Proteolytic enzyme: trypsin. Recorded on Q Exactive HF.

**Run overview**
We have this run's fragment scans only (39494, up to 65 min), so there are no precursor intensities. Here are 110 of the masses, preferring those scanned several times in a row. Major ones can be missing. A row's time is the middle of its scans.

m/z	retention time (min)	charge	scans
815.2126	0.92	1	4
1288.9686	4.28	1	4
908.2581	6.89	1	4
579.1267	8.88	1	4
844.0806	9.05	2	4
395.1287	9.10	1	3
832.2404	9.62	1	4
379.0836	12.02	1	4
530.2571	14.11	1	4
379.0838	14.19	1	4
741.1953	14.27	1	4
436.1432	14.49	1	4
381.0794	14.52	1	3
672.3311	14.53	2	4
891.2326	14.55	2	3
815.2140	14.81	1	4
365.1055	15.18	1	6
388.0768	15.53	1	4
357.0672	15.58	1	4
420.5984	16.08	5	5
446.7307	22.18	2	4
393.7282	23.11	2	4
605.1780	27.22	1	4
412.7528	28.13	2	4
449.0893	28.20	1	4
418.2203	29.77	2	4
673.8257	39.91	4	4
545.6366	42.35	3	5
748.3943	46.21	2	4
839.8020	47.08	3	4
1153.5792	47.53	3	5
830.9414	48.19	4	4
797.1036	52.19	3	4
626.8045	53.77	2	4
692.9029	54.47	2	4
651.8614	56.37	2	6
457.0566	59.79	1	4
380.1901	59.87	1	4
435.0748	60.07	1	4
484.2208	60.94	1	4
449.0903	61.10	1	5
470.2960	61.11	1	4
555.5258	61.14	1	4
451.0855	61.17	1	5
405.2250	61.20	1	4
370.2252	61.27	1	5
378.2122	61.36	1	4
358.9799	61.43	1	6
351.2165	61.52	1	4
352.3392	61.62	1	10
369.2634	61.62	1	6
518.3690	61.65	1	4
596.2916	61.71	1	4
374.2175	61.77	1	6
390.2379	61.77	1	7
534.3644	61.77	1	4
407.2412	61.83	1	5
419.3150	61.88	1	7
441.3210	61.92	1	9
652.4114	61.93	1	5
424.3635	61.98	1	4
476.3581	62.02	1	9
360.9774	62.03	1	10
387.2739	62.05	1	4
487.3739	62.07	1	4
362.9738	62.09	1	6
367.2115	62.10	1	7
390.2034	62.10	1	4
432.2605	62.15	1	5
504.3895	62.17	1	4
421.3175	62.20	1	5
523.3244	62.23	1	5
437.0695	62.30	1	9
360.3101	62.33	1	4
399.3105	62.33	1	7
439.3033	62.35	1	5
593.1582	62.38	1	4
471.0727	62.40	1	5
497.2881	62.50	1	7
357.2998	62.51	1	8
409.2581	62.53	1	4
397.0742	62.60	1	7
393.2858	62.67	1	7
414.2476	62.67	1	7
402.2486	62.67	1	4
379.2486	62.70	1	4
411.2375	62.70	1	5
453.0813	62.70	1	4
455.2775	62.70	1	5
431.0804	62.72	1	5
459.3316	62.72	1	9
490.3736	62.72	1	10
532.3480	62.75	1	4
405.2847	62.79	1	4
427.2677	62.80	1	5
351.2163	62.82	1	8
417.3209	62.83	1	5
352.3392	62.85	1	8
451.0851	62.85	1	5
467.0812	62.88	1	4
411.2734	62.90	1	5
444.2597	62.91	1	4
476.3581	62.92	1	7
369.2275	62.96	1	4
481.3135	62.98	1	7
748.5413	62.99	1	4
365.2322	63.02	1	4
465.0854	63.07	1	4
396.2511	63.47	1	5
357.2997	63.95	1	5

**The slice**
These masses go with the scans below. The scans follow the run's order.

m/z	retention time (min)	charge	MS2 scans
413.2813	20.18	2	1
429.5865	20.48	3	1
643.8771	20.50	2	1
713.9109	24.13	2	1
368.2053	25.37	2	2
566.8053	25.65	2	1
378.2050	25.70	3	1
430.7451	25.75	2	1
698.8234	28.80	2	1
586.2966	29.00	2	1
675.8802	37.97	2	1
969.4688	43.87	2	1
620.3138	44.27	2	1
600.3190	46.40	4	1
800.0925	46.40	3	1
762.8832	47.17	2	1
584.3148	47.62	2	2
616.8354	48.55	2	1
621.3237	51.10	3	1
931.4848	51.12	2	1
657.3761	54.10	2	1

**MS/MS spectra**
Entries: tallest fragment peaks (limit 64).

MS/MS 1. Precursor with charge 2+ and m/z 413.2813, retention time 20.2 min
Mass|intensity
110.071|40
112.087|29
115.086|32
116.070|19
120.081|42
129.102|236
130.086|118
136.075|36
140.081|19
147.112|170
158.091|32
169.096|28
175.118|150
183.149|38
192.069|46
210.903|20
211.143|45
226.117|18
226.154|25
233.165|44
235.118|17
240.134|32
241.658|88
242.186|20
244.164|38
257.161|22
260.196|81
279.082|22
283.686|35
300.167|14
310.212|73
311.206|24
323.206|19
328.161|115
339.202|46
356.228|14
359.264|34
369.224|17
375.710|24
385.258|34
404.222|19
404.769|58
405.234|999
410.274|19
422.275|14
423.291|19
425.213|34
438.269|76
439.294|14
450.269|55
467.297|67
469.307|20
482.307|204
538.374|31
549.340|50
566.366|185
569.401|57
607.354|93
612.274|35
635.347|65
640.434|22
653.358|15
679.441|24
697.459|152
Ion assignments: y(1) = 147.112, y(2) = 260.196, y(3) = 359.264, y(5) = 569.401, y(6) = 640.434, y(7) = 697.459, b(3) = 257.161, b(5) = 467.297, b(6) = 566.366, b(6) 2+ = 283.686, y(1)-H2O = 129.102, y(1)-NH3 = 130.086, y(2)-H2O = 242.186, b(2)-NH3 = 169.096, b(3)-NH3 = 240.134, b(5)-NH3 = 450.269, b(6)-NH3 = 549.340, a(6) = 538.374, parent-NH3 2+ = 404.769, int GAP = 226.117, int PIV = 310.212, int GAPI = 339.202
Best match: KGAPIVIK
How sure: 99%

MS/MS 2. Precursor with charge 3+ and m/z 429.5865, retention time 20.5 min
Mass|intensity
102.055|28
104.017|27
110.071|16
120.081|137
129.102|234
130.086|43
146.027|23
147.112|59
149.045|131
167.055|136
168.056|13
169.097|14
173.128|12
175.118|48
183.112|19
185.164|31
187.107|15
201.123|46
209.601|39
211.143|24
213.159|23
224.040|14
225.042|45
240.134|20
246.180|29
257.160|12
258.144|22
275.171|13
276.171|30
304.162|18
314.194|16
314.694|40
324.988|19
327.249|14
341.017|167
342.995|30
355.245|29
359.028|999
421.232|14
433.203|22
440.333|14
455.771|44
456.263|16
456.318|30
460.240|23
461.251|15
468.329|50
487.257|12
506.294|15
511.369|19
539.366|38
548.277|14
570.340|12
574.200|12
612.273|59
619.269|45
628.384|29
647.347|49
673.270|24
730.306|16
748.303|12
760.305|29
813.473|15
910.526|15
Ion assignments: y(1) = 147.112, y(2) = 246.180, y(4) = 456.318, y(7) = 813.473, y(8) = 910.526, y(8) 2+ = 455.771, y(9) 2+ = 506.294, y(10) 2+ = 570.340, b(2) = 276.171, y(1)-H2O = 129.102, y(1)-NH3 = 130.086, b(4)-H2O = 456.263, F immonium = 120.081
Best match: FKTPNDKPLVK
How sure: 90%

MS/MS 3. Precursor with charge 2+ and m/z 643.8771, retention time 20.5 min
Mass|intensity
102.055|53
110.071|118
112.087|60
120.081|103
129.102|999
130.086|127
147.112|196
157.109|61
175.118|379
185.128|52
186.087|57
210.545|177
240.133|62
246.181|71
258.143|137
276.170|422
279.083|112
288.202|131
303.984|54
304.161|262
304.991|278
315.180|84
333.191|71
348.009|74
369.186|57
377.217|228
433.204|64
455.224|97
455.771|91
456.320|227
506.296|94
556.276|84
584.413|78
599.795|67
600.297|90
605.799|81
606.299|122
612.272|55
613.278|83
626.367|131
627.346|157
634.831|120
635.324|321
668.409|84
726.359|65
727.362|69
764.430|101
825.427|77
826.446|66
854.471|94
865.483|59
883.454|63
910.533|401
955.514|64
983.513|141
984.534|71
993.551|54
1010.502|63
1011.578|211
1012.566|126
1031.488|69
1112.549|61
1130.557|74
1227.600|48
Same neutral mass as scan 2, in a different charge state and at about the same time. Recurring here: scan 2's b(2), y(1), y(2), y(4), y(8), y(8) 2+ and y(9) 2+.
Ion assignments: y(1) = 147.112, y(2) = 246.181, y(4) = 456.320, y(5) = 584.413, y(8) = 910.533, y(8) 2+ = 455.771, y(9) = 1011.578, y(9) 2+ = 506.296, b(2) = 276.170, b(3) = 377.217, y(1)-H2O = 129.102, y(1)-NH3 = 130.086, int PNDK = 455.224, F immonium = 120.081
Best match: FKTPNDKPLVK
How sure: 99%
Further peaks fit a co-eluting peptide: RVVLAEGEEER, 2+, precursor 643.84. Ions: y(1) = 175.118, y(2) = 304.161, y(3) = 433.204, b(6) = 668.409, b(8) = 854.471, b(9) = 983.513, b(10) = 1112.549

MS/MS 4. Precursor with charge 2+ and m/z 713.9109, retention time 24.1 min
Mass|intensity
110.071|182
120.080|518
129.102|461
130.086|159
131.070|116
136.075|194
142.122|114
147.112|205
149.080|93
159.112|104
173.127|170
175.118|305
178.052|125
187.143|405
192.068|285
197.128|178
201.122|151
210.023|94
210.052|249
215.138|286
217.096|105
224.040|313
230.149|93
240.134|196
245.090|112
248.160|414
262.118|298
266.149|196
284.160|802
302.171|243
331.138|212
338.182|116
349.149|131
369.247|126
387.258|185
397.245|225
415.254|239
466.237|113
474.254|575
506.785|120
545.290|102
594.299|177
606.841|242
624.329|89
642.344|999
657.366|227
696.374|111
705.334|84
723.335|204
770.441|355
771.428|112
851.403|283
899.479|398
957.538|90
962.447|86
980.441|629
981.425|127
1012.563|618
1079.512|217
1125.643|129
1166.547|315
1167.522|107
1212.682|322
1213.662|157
Ion assignments: y(1) = 147.112, y(2) = 248.160, y(4) = 474.254, y(5) = 545.290, y(6) = 642.344, y(7) = 770.441, y(8) = 899.479, y(9) = 1012.563, y(9) 2+ = 506.785, y(10) = 1125.643, y(11) = 1212.682, y(11) 2+ = 606.841, y(12) 2+ = 657.366, b(2) = 215.138, b(3) = 302.171, b(4) = 415.254, y(1)-H2O = 129.102, y(1)-NH3 = 130.086, y(2)-H2O = 230.149, y(6)-H2O = 624.329, b(2)-H2O = 197.128, b(3)-H2O = 284.160, b(4)-H2O = 397.245, a(2) = 187.143, a(4) = 387.258, int SI-CO = 173.127, int SI = 201.122, int PAP = 266.149
Best match: ITSIIEKPAPETK
How sure: 99%
Further peaks fit a co-eluting peptide: FNSVEQEQQYR, 2+, precursor 714.33. Ions: y(1) = 175.118, b(2) = 262.118, y(2) = 338.182, b(3) = 349.149, y(3) = 466.237, y(4) = 594.299, y(5) = 723.335, y(7) = 980.441, y(8) = 1079.512, y(9) = 1166.547

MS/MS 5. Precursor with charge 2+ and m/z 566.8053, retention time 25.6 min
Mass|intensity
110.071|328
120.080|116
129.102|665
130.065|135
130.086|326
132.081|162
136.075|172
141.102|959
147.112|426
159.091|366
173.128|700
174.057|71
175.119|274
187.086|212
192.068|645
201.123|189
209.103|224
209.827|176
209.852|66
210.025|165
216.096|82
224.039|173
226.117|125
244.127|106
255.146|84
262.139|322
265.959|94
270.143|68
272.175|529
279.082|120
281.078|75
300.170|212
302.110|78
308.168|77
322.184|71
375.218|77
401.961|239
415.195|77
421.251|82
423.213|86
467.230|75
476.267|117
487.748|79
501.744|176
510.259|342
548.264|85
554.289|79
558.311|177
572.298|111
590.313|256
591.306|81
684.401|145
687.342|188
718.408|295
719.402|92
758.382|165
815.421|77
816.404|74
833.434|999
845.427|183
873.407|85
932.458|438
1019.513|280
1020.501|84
Ion assignments: y(1) = 147.112, y(2) = 262.139, y(3) = 375.218, y(4) = 476.267, y(5) = 590.313, y(6) = 718.408, y(7) = 833.434, y(8) = 1019.513, y(8) 2+ = 510.259, b(2) = 300.170, b(3) = 415.195, b(6) = 758.382, y(1)-H2O = 129.102, y(1)-NH3 = 130.086, y(2)-H2O = 244.127, y(5)-H2O = 572.298, y(7)-H2O = 815.421, y(7)-NH3 = 816.404, y(8)-NH3 2+ = 501.744, a(2) = 272.175, W immonium = 159.091
Best match: LWDKNTLDK
How sure: 99%

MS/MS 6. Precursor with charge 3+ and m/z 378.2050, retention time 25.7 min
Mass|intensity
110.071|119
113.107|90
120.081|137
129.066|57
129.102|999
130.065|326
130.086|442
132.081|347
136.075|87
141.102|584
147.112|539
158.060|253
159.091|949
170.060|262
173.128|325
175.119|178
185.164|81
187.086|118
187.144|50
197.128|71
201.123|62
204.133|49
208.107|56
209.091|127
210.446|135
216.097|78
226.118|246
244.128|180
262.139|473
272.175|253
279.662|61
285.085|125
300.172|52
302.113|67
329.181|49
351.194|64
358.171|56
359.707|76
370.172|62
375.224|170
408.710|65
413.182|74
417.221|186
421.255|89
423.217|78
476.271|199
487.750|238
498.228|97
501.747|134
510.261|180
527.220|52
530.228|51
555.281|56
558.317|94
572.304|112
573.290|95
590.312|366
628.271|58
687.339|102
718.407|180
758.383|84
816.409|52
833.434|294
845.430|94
Same neutral mass as scan 5, at another charge and at about the same time. The peaks in common include scan 5's y(1), y(2), y(3), y(4), y(5), y(6), y(7) and y(8) 2+.
Ion assignments: y(1) = 147.112, y(2) = 262.139, y(3) = 375.224, y(4) = 476.271, y(5) = 590.312, y(6) = 718.407, y(6) 2+ = 359.707, y(7) = 833.434, y(7) 2+ = 417.221, y(8) 2+ = 510.261, b(2) = 300.172, b(6) = 758.383, y(1)-H2O = 129.102, y(1)-NH3 = 130.086, y(2)-H2O = 244.128, y(5)-H2O = 572.304, y(5)-NH3 = 573.290, y(6)-NH3 2+ = 351.194, y(7)-NH3 = 816.409, y(7)-NH3 2+ = 408.710, y(8)-NH3 2+ = 501.747, a(2) = 272.175, int NT = 216.097, int WD = 302.113, int NTL = 329.181, int DKN = 358.171, W immonium = 159.091
Best match: LWDKNTLDK
How sure: 99%

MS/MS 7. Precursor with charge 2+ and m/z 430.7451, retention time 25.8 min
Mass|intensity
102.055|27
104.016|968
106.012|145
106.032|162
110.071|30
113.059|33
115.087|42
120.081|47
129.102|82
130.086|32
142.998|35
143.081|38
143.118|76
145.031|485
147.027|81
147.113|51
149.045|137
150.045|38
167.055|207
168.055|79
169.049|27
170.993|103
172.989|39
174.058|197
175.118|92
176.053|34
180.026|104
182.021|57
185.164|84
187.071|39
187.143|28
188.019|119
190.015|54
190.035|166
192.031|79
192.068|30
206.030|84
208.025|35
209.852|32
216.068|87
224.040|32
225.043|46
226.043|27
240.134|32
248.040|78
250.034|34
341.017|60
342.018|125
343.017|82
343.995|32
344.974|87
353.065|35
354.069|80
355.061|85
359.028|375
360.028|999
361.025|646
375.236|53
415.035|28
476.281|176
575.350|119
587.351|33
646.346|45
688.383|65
Ion assignments: y(1) = 175.118, y(3) = 375.236, y(4) = 476.281, y(5) = 575.350, b(2) = 187.071, a(1) = 102.055
Best match: EGVVTLSR
How sure: 90%

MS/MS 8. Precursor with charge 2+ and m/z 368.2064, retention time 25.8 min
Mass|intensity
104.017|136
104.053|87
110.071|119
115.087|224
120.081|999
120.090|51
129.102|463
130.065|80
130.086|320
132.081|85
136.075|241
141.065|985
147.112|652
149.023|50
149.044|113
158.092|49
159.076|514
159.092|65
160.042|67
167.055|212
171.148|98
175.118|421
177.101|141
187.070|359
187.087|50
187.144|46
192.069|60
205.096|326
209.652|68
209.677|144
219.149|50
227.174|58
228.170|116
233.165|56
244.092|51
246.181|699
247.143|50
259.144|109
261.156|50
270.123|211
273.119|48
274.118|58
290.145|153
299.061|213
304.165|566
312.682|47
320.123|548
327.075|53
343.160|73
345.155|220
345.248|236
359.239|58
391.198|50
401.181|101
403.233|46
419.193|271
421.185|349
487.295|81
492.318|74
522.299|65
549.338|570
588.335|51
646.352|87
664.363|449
Ion assignments: y(1) = 147.112, y(2) = 246.181, y(3) = 345.248, y(4) = 492.318, y(5) = 549.338, y(6) = 664.363, b(2) = 187.070, b(3) = 244.092, y(1)-H2O = 129.102, y(1)-NH3 = 130.086, y(2)-H2O = 228.170, y(6)-H2O = 646.352, a(2) = 159.076, int GFV = 304.165, int DGF = 320.123, int GFVV = 403.233, int DGFV = 419.193, F immonium = 120.081
Best match: ADGFVVK
How sure: 99%

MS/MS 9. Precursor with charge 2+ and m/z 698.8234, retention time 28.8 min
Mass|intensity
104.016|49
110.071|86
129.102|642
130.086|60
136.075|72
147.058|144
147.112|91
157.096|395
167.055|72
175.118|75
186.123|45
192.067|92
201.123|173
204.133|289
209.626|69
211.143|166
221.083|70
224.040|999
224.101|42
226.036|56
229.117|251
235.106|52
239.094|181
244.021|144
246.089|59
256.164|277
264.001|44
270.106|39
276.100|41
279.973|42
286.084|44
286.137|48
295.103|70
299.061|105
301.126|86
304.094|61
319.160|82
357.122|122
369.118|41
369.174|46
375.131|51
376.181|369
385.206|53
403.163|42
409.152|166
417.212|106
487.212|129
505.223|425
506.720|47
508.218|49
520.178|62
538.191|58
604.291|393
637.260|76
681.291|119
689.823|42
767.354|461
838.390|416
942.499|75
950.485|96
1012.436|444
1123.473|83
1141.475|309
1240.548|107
Ion assignments: y(1) = 147.112, y(2) = 204.133, y(3) = 319.160, y(4) = 376.181, y(5) = 505.223, y(6) = 604.291, y(7) = 767.354, y(8) = 838.390, y(9) = 1012.436, y(9) 2+ = 506.720, y(10) = 1141.475, y(11) = 1240.548, b(2) = 157.096, b(3) = 256.164, b(4) = 385.206, y(1)-NH3 = 130.086, y(2)-H2O = 186.123, y(5)-H2O = 487.212, y(10)-H2O = 1123.473, a(2) = 129.102, int VE-CO = 201.123, int VE = 229.117, int AY = 235.106, int C[+71.0371]A = 246.089, int EC[+71.0371]-CO = 276.100, int EC[+71.0371]-H2O = 286.084, int VEG = 286.137, int EC[+71.0371] = 304.094, int EC[+71.0371]A-H2O = 357.122, int EC[+71.0371]A = 375.131, int VEC[+71.0371] = 403.163, int C[+71.0371]AY = 409.152, int C[+71.0371]AYV = 508.218, int EC[+71.0371]AY = 538.191, Y immonium = 136.075
Best match: GVVEC[+71.0371]AYVEGDGK
How sure: 90%

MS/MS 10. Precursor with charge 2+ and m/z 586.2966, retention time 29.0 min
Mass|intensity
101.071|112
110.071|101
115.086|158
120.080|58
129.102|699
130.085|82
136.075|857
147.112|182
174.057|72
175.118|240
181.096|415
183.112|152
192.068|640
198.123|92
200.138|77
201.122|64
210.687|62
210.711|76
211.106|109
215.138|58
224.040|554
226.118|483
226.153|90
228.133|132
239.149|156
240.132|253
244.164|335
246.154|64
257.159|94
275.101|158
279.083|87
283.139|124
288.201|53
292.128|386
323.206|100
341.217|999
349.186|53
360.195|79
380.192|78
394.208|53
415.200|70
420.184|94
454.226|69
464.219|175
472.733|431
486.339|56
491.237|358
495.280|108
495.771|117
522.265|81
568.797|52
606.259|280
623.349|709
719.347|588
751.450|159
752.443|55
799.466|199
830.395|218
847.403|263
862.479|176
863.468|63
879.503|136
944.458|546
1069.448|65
Ion assignments: y(1) = 175.118, y(3) = 360.195, y(4) = 491.237, y(5) = 606.259, y(6) = 719.347, y(7) = 847.403, y(8) = 944.458, y(8) 2+ = 472.733, b(2) = 228.133, y(7)-H2O 2+ = 415.200, y(8)-NH3 2+ = 464.219, b(2)-NH3 = 211.106, a(2) = 200.138, int PQID = 454.226, Q immonium = 101.071
Best match: LNPQIDMGQR
How sure: 99%

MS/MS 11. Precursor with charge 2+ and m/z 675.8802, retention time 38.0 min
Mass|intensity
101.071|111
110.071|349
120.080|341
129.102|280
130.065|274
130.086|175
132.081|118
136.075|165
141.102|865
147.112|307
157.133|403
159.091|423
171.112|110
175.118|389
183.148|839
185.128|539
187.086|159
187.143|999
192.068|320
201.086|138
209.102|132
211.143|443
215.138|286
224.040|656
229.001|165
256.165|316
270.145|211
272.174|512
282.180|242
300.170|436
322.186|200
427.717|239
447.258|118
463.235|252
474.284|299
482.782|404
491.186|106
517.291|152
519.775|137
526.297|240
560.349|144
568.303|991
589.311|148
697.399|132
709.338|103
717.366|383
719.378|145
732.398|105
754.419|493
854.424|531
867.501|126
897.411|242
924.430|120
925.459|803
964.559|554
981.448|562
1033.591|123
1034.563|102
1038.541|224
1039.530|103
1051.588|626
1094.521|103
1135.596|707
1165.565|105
Ion assignments: y(1) = 147.112, y(4) = 447.258, y(6) = 697.399, y(7) = 754.419, y(8) = 867.501, y(9) = 964.559, y(9) 2+ = 482.782, y(10) = 1051.588, y(10) 2+ = 526.297, b(2) = 300.170, y(1)-H2O = 129.102, y(1)-NH3 = 130.086, y(10)-H2O = 1033.591, y(10)-NH3 = 1034.563, y(10)-H2O 2+ = 517.291, a(2) = 272.174, H immonium = 110.071, W immonium = 159.091
Best match: IWSPIGHLNSVK
How sure: 99%

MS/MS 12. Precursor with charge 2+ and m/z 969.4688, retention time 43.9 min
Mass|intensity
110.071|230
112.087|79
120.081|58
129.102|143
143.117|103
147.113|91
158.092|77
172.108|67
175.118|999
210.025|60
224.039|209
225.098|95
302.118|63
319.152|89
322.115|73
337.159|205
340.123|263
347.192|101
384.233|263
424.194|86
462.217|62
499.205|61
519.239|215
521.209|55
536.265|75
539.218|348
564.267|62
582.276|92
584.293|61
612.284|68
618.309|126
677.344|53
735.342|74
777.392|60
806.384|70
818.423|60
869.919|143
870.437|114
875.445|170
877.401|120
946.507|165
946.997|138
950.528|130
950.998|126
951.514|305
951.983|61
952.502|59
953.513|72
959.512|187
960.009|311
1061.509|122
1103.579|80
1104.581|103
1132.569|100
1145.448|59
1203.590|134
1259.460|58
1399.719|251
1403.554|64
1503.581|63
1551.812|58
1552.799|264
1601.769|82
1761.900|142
Ion assignments: y(1) = 147.113, y(3) = 347.192, y(4) = 462.217, y(5) = 519.239, y(6) = 618.309, y(8) = 818.423, y(9) = 875.445, y(10) = 1061.509, y(11) = 1132.569, y(12) = 1203.590, y(14) = 1399.719, y(16) = 1601.769, y(17) 2+ = 869.919, b(3) = 337.159, b(4) = 424.194, b(5) = 539.218, b(7) = 735.342, b(8) = 806.384, b(9) = 877.401, y(1)-H2O = 129.102, b(3)-H2O = 319.152, b(5)-H2O = 521.209, a(2) = 172.108, int HSD-H2O = 322.115, int HSD = 340.123, H immonium = 110.071
Best match: AQHSDPVAAWGSIVGDAEK
How sure: 99%

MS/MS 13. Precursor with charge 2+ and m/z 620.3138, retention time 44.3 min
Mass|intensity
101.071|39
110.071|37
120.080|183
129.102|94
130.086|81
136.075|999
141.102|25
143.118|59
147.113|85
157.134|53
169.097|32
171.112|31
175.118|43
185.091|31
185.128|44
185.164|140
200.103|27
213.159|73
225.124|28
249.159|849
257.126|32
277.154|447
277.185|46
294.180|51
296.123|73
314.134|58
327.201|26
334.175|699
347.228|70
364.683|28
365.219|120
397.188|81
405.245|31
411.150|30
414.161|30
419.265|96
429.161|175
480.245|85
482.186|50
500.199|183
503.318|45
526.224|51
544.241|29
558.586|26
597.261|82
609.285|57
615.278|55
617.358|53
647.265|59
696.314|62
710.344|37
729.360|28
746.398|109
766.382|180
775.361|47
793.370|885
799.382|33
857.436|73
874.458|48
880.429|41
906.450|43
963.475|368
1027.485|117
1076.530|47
Ion assignments: y(1) = 147.113, y(2) = 294.180, y(3) = 365.219, y(4) = 480.245, y(5) = 609.285, y(6) = 696.314, y(7) = 793.370, y(7) 2+ = 397.188, y(8) = 906.450, y(9) = 963.475, b(2) = 277.154, b(3) = 334.175, y(1)-H2O = 129.102, y(1)-NH3 = 130.086, y(7)-H2O = 775.361, a(2) = 249.159, int LG-CO = 143.118, int LG = 171.112, int PS = 185.091, int PSE-H2O = 296.123, int PSE = 314.134, int PSED = 429.161, int PSEDA = 500.199, int PSEDAF = 647.265, F immonium = 120.080, Y immonium = 136.075
Best match: YLGLPSEDAFK
How sure: 99%

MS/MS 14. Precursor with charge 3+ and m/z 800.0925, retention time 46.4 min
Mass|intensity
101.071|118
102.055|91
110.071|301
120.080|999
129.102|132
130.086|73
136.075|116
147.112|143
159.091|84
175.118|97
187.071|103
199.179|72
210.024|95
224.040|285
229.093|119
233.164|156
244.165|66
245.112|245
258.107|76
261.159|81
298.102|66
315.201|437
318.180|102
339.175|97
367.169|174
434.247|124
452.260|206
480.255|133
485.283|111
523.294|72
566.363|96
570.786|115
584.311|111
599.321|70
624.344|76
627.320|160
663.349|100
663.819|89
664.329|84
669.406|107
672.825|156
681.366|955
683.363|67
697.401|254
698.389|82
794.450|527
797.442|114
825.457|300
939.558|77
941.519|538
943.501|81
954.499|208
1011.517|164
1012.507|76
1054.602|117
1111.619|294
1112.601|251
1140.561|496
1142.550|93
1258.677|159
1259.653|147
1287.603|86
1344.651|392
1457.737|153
Ion assignments: y(1) = 147.112, y(3) = 315.201, y(4) = 452.260, y(5) = 523.294, y(6) = 624.344, y(7) = 681.366, y(8) = 794.450, y(9) = 941.519, y(10) = 1054.602, y(11) = 1111.619, y(12) = 1258.677, b(5) = 584.311, b(6) = 697.401, b(7) = 825.457, b(8) = 954.499, b(9) = 1011.517, b(10) = 1140.561, b(10) 2+ = 570.786, b(12) = 1344.651, b(12) 2+ = 672.825, b(13) = 1457.737, y(1)-H2O = 129.102, y(1)-NH3 = 130.086, y(4)-H2O = 434.247, y(7)-H2O = 663.349, b(12)-H2O 2+ = 663.819, a(6) = 669.406, int EG = 187.071, int LF-CO = 233.164, int QE = 258.107, int LF = 261.159, int FGL = 318.180, int GTAH = 367.169, Q immonium = 101.071, E immonium = 102.055, H immonium = 110.071, F immonium = 120.080
Best match: ALRDQLQEGEFGLFLGTAHPAK
How sure: 99%

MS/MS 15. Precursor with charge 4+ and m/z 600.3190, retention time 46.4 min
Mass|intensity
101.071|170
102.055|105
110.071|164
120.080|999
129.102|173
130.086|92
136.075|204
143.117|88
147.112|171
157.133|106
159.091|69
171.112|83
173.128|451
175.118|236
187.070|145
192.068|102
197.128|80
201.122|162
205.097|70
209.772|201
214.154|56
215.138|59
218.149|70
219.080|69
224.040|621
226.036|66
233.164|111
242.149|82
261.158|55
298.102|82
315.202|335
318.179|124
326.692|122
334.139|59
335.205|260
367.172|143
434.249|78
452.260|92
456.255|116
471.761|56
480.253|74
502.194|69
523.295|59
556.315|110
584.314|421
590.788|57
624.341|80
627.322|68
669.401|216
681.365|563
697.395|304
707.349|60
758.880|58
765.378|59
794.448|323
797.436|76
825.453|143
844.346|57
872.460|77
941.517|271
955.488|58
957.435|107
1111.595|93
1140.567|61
Same neutral mass as scan 14, at another charge and at about the same time. The peaks in common include scan 14's y(1), y(3), y(4), y(5), y(6), y(7), y(8) and y(9).
Ion assignments: y(1) = 147.112, y(2) = 218.149, y(3) = 315.202, y(4) = 452.260, y(5) = 523.295, y(6) = 624.341, y(7) = 681.365, y(8) = 794.448, y(9) = 941.517, y(11) 2+ = 556.315, b(4) = 456.255, b(5) = 584.314, b(6) = 697.395, b(7) = 825.453, b(10) = 1140.567, y(1)-H2O = 129.102, y(1)-NH3 = 130.086, y(2)-NH3 = 201.122, y(4)-H2O = 434.249, a(2) = 157.133, a(6) = 669.401, int GL-CO = 143.117, int GL = 171.112, int EG = 187.070, int FG = 205.097, int QL-CO = 214.154, int LF-CO = 233.164, int QL = 242.149, int LF = 261.158, int FGL = 318.179, int GEF = 334.139, int GTAH = 367.172, Q immonium = 101.071, E immonium = 102.055, H immonium = 110.071, F immonium = 120.080
Best match: ALRDQLQEGEFGLFLGTAHPAK
How sure: 99%

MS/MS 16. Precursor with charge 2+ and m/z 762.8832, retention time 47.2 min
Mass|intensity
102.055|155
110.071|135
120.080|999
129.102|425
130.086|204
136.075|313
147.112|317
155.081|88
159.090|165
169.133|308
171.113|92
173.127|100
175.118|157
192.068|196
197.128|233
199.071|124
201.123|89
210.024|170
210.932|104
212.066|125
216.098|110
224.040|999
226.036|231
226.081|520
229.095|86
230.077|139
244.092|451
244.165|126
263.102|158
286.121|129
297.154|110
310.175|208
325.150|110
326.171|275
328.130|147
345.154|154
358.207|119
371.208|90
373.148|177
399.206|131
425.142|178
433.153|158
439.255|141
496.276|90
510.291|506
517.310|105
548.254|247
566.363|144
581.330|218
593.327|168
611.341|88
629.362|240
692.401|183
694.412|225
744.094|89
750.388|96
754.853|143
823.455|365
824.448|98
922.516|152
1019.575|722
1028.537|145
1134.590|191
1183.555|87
Ion assignments: y(1) = 147.112, y(2) = 310.175, y(4) = 510.291, y(5) = 581.330, y(6) = 694.412, y(7) = 823.455, y(8) = 922.516, y(9) = 1019.575, y(10) = 1134.590, b(2) = 244.092, y(1)-H2O = 129.102, y(1)-NH3 = 130.086, b(2)-H2O = 226.081, b(3)-H2O = 373.148, a(1) = 102.055, a(2) = 216.098, int PV-CO = 169.133, int TV-CO = 173.127, int PV = 197.128, int TV = 201.123, int FD = 263.102, int PVE = 326.171, int PVEI = 439.255, int PVEIAT = 611.341, F immonium = 120.080, Y immonium = 136.075
Best match: ENFDPVEIATVYK
How sure: 99%

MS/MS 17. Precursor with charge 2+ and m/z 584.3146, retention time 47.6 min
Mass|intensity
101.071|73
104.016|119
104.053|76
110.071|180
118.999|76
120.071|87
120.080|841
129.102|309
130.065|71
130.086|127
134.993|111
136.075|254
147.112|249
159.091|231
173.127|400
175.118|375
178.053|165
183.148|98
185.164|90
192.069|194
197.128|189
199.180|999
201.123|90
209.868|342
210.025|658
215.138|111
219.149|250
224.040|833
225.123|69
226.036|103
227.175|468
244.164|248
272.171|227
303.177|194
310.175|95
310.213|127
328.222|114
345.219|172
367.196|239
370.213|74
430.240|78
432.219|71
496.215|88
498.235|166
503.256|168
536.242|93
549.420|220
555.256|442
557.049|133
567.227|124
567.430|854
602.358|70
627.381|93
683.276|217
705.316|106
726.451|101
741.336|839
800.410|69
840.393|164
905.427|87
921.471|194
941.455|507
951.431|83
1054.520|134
Ion assignments: y(1) = 147.112, y(2) = 310.175, y(3) = 367.196, y(4) = 498.235, y(5) = 555.256, y(6) = 741.336, y(7) = 840.393, y(8) = 941.455, y(9) = 1054.520, b(2) = 227.175, b(3) = 328.222, y(1)-H2O = 129.102, y(1)-NH3 = 130.086, b(3)-H2O = 310.213, a(2) = 199.180, M immonium = 104.053, Y immonium = 136.075, W immonium = 159.091
Best match: ILTVWGMGYK
How sure: 99%

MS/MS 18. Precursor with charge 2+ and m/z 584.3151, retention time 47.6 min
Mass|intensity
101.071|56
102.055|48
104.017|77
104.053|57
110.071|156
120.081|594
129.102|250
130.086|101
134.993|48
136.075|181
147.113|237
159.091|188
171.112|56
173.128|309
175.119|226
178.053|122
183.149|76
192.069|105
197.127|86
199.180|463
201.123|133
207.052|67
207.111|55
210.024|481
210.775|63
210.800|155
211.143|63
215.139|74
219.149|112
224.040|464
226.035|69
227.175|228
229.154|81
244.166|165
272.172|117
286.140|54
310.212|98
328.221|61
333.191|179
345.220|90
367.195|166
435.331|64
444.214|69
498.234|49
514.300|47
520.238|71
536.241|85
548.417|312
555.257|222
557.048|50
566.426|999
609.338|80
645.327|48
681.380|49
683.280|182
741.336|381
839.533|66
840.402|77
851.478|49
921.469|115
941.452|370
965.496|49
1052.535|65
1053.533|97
The same precursor as scan 17 and at about the same time. The peaks in common include scan 17's b(3), y(1), y(3), y(4), y(5), y(6), y(7) and y(8).
Ion assignments: y(1) = 147.113, y(3) = 367.195, y(4) = 498.234, y(5) = 555.257, y(6) = 741.336, y(7) = 840.402, y(8) = 941.452, b(2) = 227.175, b(3) = 328.221, y(1)-H2O = 129.102, y(1)-NH3 = 130.086, b(3)-H2O = 310.212, a(2) = 199.180, M immonium = 104.053, Y immonium = 136.075, W immonium = 159.091
Best match: ILTVWGMGYK
How sure: 99%

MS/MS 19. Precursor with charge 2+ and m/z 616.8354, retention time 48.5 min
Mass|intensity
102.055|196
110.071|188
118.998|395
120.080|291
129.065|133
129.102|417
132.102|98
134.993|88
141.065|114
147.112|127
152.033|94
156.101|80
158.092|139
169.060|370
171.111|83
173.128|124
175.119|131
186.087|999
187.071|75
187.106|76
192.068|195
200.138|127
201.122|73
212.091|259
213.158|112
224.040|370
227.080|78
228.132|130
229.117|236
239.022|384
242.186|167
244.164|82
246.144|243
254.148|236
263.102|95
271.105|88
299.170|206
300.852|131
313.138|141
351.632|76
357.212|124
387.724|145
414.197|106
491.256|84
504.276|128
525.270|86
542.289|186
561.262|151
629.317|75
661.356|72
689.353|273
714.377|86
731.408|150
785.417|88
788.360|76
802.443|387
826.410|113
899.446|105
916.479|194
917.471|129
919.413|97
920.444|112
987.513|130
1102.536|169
Ion assignments: y(1) = 132.102, y(2) = 246.144, b(2) = 186.087, b(3) = 299.170, b(5) = 542.289, b(6) = 689.353, b(7) = 802.443, b(8) = 916.479, b(9) = 987.513, y(2)-H2O = 228.132, y(2)-NH3 = 229.117, y(4)-NH3 = 414.197, y(8)-NH3 = 917.471, b(2)-NH3 = 169.060, b(5)-NH3 = 525.270, b(7)-NH3 = 785.417, b(8)-NH3 = 899.446, a(2) = 158.092, int LKD = 357.212, int LKDF = 504.276, F immonium = 120.080
Best match: GQLKDFLNANL
How sure: 99%

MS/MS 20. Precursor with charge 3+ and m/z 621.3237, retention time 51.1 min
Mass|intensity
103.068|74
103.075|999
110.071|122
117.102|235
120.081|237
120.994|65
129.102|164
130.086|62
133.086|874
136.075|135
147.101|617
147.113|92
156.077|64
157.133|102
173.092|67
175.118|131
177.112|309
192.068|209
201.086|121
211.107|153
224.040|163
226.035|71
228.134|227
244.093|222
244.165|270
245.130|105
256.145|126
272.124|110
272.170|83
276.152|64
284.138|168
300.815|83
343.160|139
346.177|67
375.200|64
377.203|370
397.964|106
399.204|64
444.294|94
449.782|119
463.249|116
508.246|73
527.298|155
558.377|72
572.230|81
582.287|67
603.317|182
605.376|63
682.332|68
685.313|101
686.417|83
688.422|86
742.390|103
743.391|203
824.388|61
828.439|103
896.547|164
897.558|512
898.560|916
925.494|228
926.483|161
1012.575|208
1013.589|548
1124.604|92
Ion assignments: y(1) = 147.113, y(2) = 244.165, y(4) = 527.298, y(7) = 828.439, y(8) = 925.494, y(8) 2+ = 463.249, b(2) = 201.086, b(3) = 272.124, b(4) = 343.160, b(7) = 582.287, b(11) = 824.388, y(1)-H2O = 129.102, y(1)-NH3 = 130.086, a(2) = 173.092
Best match: AEAAPAAAGGGLPGMLPWPK
How sure: 90%

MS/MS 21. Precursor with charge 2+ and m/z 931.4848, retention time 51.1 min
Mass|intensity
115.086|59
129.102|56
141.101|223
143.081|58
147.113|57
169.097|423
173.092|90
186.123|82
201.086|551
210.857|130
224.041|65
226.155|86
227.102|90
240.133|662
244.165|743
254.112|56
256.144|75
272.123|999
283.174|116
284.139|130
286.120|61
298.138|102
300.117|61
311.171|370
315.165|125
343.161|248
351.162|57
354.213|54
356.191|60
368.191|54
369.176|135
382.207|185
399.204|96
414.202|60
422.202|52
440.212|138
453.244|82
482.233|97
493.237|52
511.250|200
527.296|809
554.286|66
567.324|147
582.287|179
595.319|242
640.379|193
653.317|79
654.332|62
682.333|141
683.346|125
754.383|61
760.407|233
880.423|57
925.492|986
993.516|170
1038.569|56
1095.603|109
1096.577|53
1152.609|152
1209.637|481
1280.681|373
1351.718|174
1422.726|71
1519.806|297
Same neutral mass as scan 20, in a different charge state and at about the same time. The peaks in common include scan 20's b(2), b(3), b(4), b(7), y(1), y(2), y(4) and y(8).
Ion assignments: y(1) = 147.113, y(2) = 244.165, y(4) = 527.296, y(5) = 640.379, y(8) = 925.492, y(9) = 1038.569, y(10) = 1095.603, y(11) = 1152.609, y(12) = 1209.637, y(13) = 1280.681, y(14) = 1351.718, y(16) = 1519.806, y(16) 2+ = 760.407, b(2) = 201.086, b(3) = 272.123, b(4) = 343.161, b(5) = 440.212, b(6) = 511.250, b(7) = 582.287, b(8) = 653.317, y(1)-H2O = 129.102, y(2)-H2O = 226.155, b(3)-H2O = 254.112, b(5)-H2O = 422.202, b(6)-H2O = 493.237, a(2) = 173.092, a(4) = 315.165, int AA-CO = 115.086, int AP-CO = 141.101, int AA = 143.081, int AP = 169.097, int AAP = 240.133, int PW-CO = 256.144, int PW = 284.139, int PGM = 286.120, int AAPA = 311.171, int PAAAG = 368.191, int EAAP = 369.176, int LPGM = 399.204, int PGMLPW = 682.333
Best match: AEAAPAAAGGGLPGMLPWPK
How sure: 99%

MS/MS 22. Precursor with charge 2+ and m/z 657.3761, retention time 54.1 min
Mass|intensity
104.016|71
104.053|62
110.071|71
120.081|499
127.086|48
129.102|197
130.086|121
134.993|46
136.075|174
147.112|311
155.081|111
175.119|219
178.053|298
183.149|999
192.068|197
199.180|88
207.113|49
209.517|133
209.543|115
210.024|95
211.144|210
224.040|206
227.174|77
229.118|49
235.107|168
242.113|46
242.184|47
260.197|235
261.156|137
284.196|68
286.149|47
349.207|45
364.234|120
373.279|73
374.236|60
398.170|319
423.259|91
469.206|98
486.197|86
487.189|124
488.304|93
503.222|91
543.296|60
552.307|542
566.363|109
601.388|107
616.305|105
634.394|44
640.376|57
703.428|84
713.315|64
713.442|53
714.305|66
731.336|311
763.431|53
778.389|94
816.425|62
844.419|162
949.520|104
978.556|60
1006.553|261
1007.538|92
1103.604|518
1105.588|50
Ion assignments: y(1) = 147.112, y(2) = 260.197, y(3) = 373.279, y(4) = 488.304, y(5) = 601.388, y(8) = 949.520, y(9) = 1006.553, y(10) = 1103.604, y(10) 2+ = 552.307, b(2) = 211.144, y(1)-H2O = 129.102, y(1)-NH3 = 130.086, y(2)-H2O = 242.184, y(10)-H2O 2+ = 543.296, a(2) = 183.149, int PG-CO = 127.086, int PG = 155.081, int IL-CO = 199.180, int IL = 227.174, int ID = 229.118, int PGS = 242.113, int PGSNF = 503.222, int PGSNFI = 616.305, F immonium = 120.081
Best match: PIPGSNFIDILK
How sure: 99%

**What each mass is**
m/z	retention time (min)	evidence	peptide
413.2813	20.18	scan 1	KGAPIVIK
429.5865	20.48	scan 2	FKTPNDKPLVK
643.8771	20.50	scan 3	FKTPNDKPLVK
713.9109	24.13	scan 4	ITSIIEKPAPETK
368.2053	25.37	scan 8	ADGFVVK
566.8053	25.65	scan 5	LWDKNTLDK
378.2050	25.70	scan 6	LWDKNTLDK
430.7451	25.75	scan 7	EGVVTLSR
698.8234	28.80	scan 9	GVVEC[+71.0371]AYVEGDGK
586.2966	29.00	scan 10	LNPQIDMGQR
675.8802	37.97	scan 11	IWSPIGHLNSVK
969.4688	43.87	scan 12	AQHSDPVAAWGSIVGDAEK
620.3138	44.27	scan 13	YLGLPSEDAFK
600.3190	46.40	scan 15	ALRDQLQEGEFGLFLGTAHPAK
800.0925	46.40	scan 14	ALRDQLQEGEFGLFLGTAHPAK
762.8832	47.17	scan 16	ENFDPVEIATVYK
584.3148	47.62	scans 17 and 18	ILTVWGMGYK
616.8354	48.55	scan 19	GQLKDFLNANL
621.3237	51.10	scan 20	AEAAPAAAGGGLPGMLPWPK
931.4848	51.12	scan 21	AEAAPAAAGGGLPGMLPWPK
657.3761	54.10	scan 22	PIPGSNFIDILK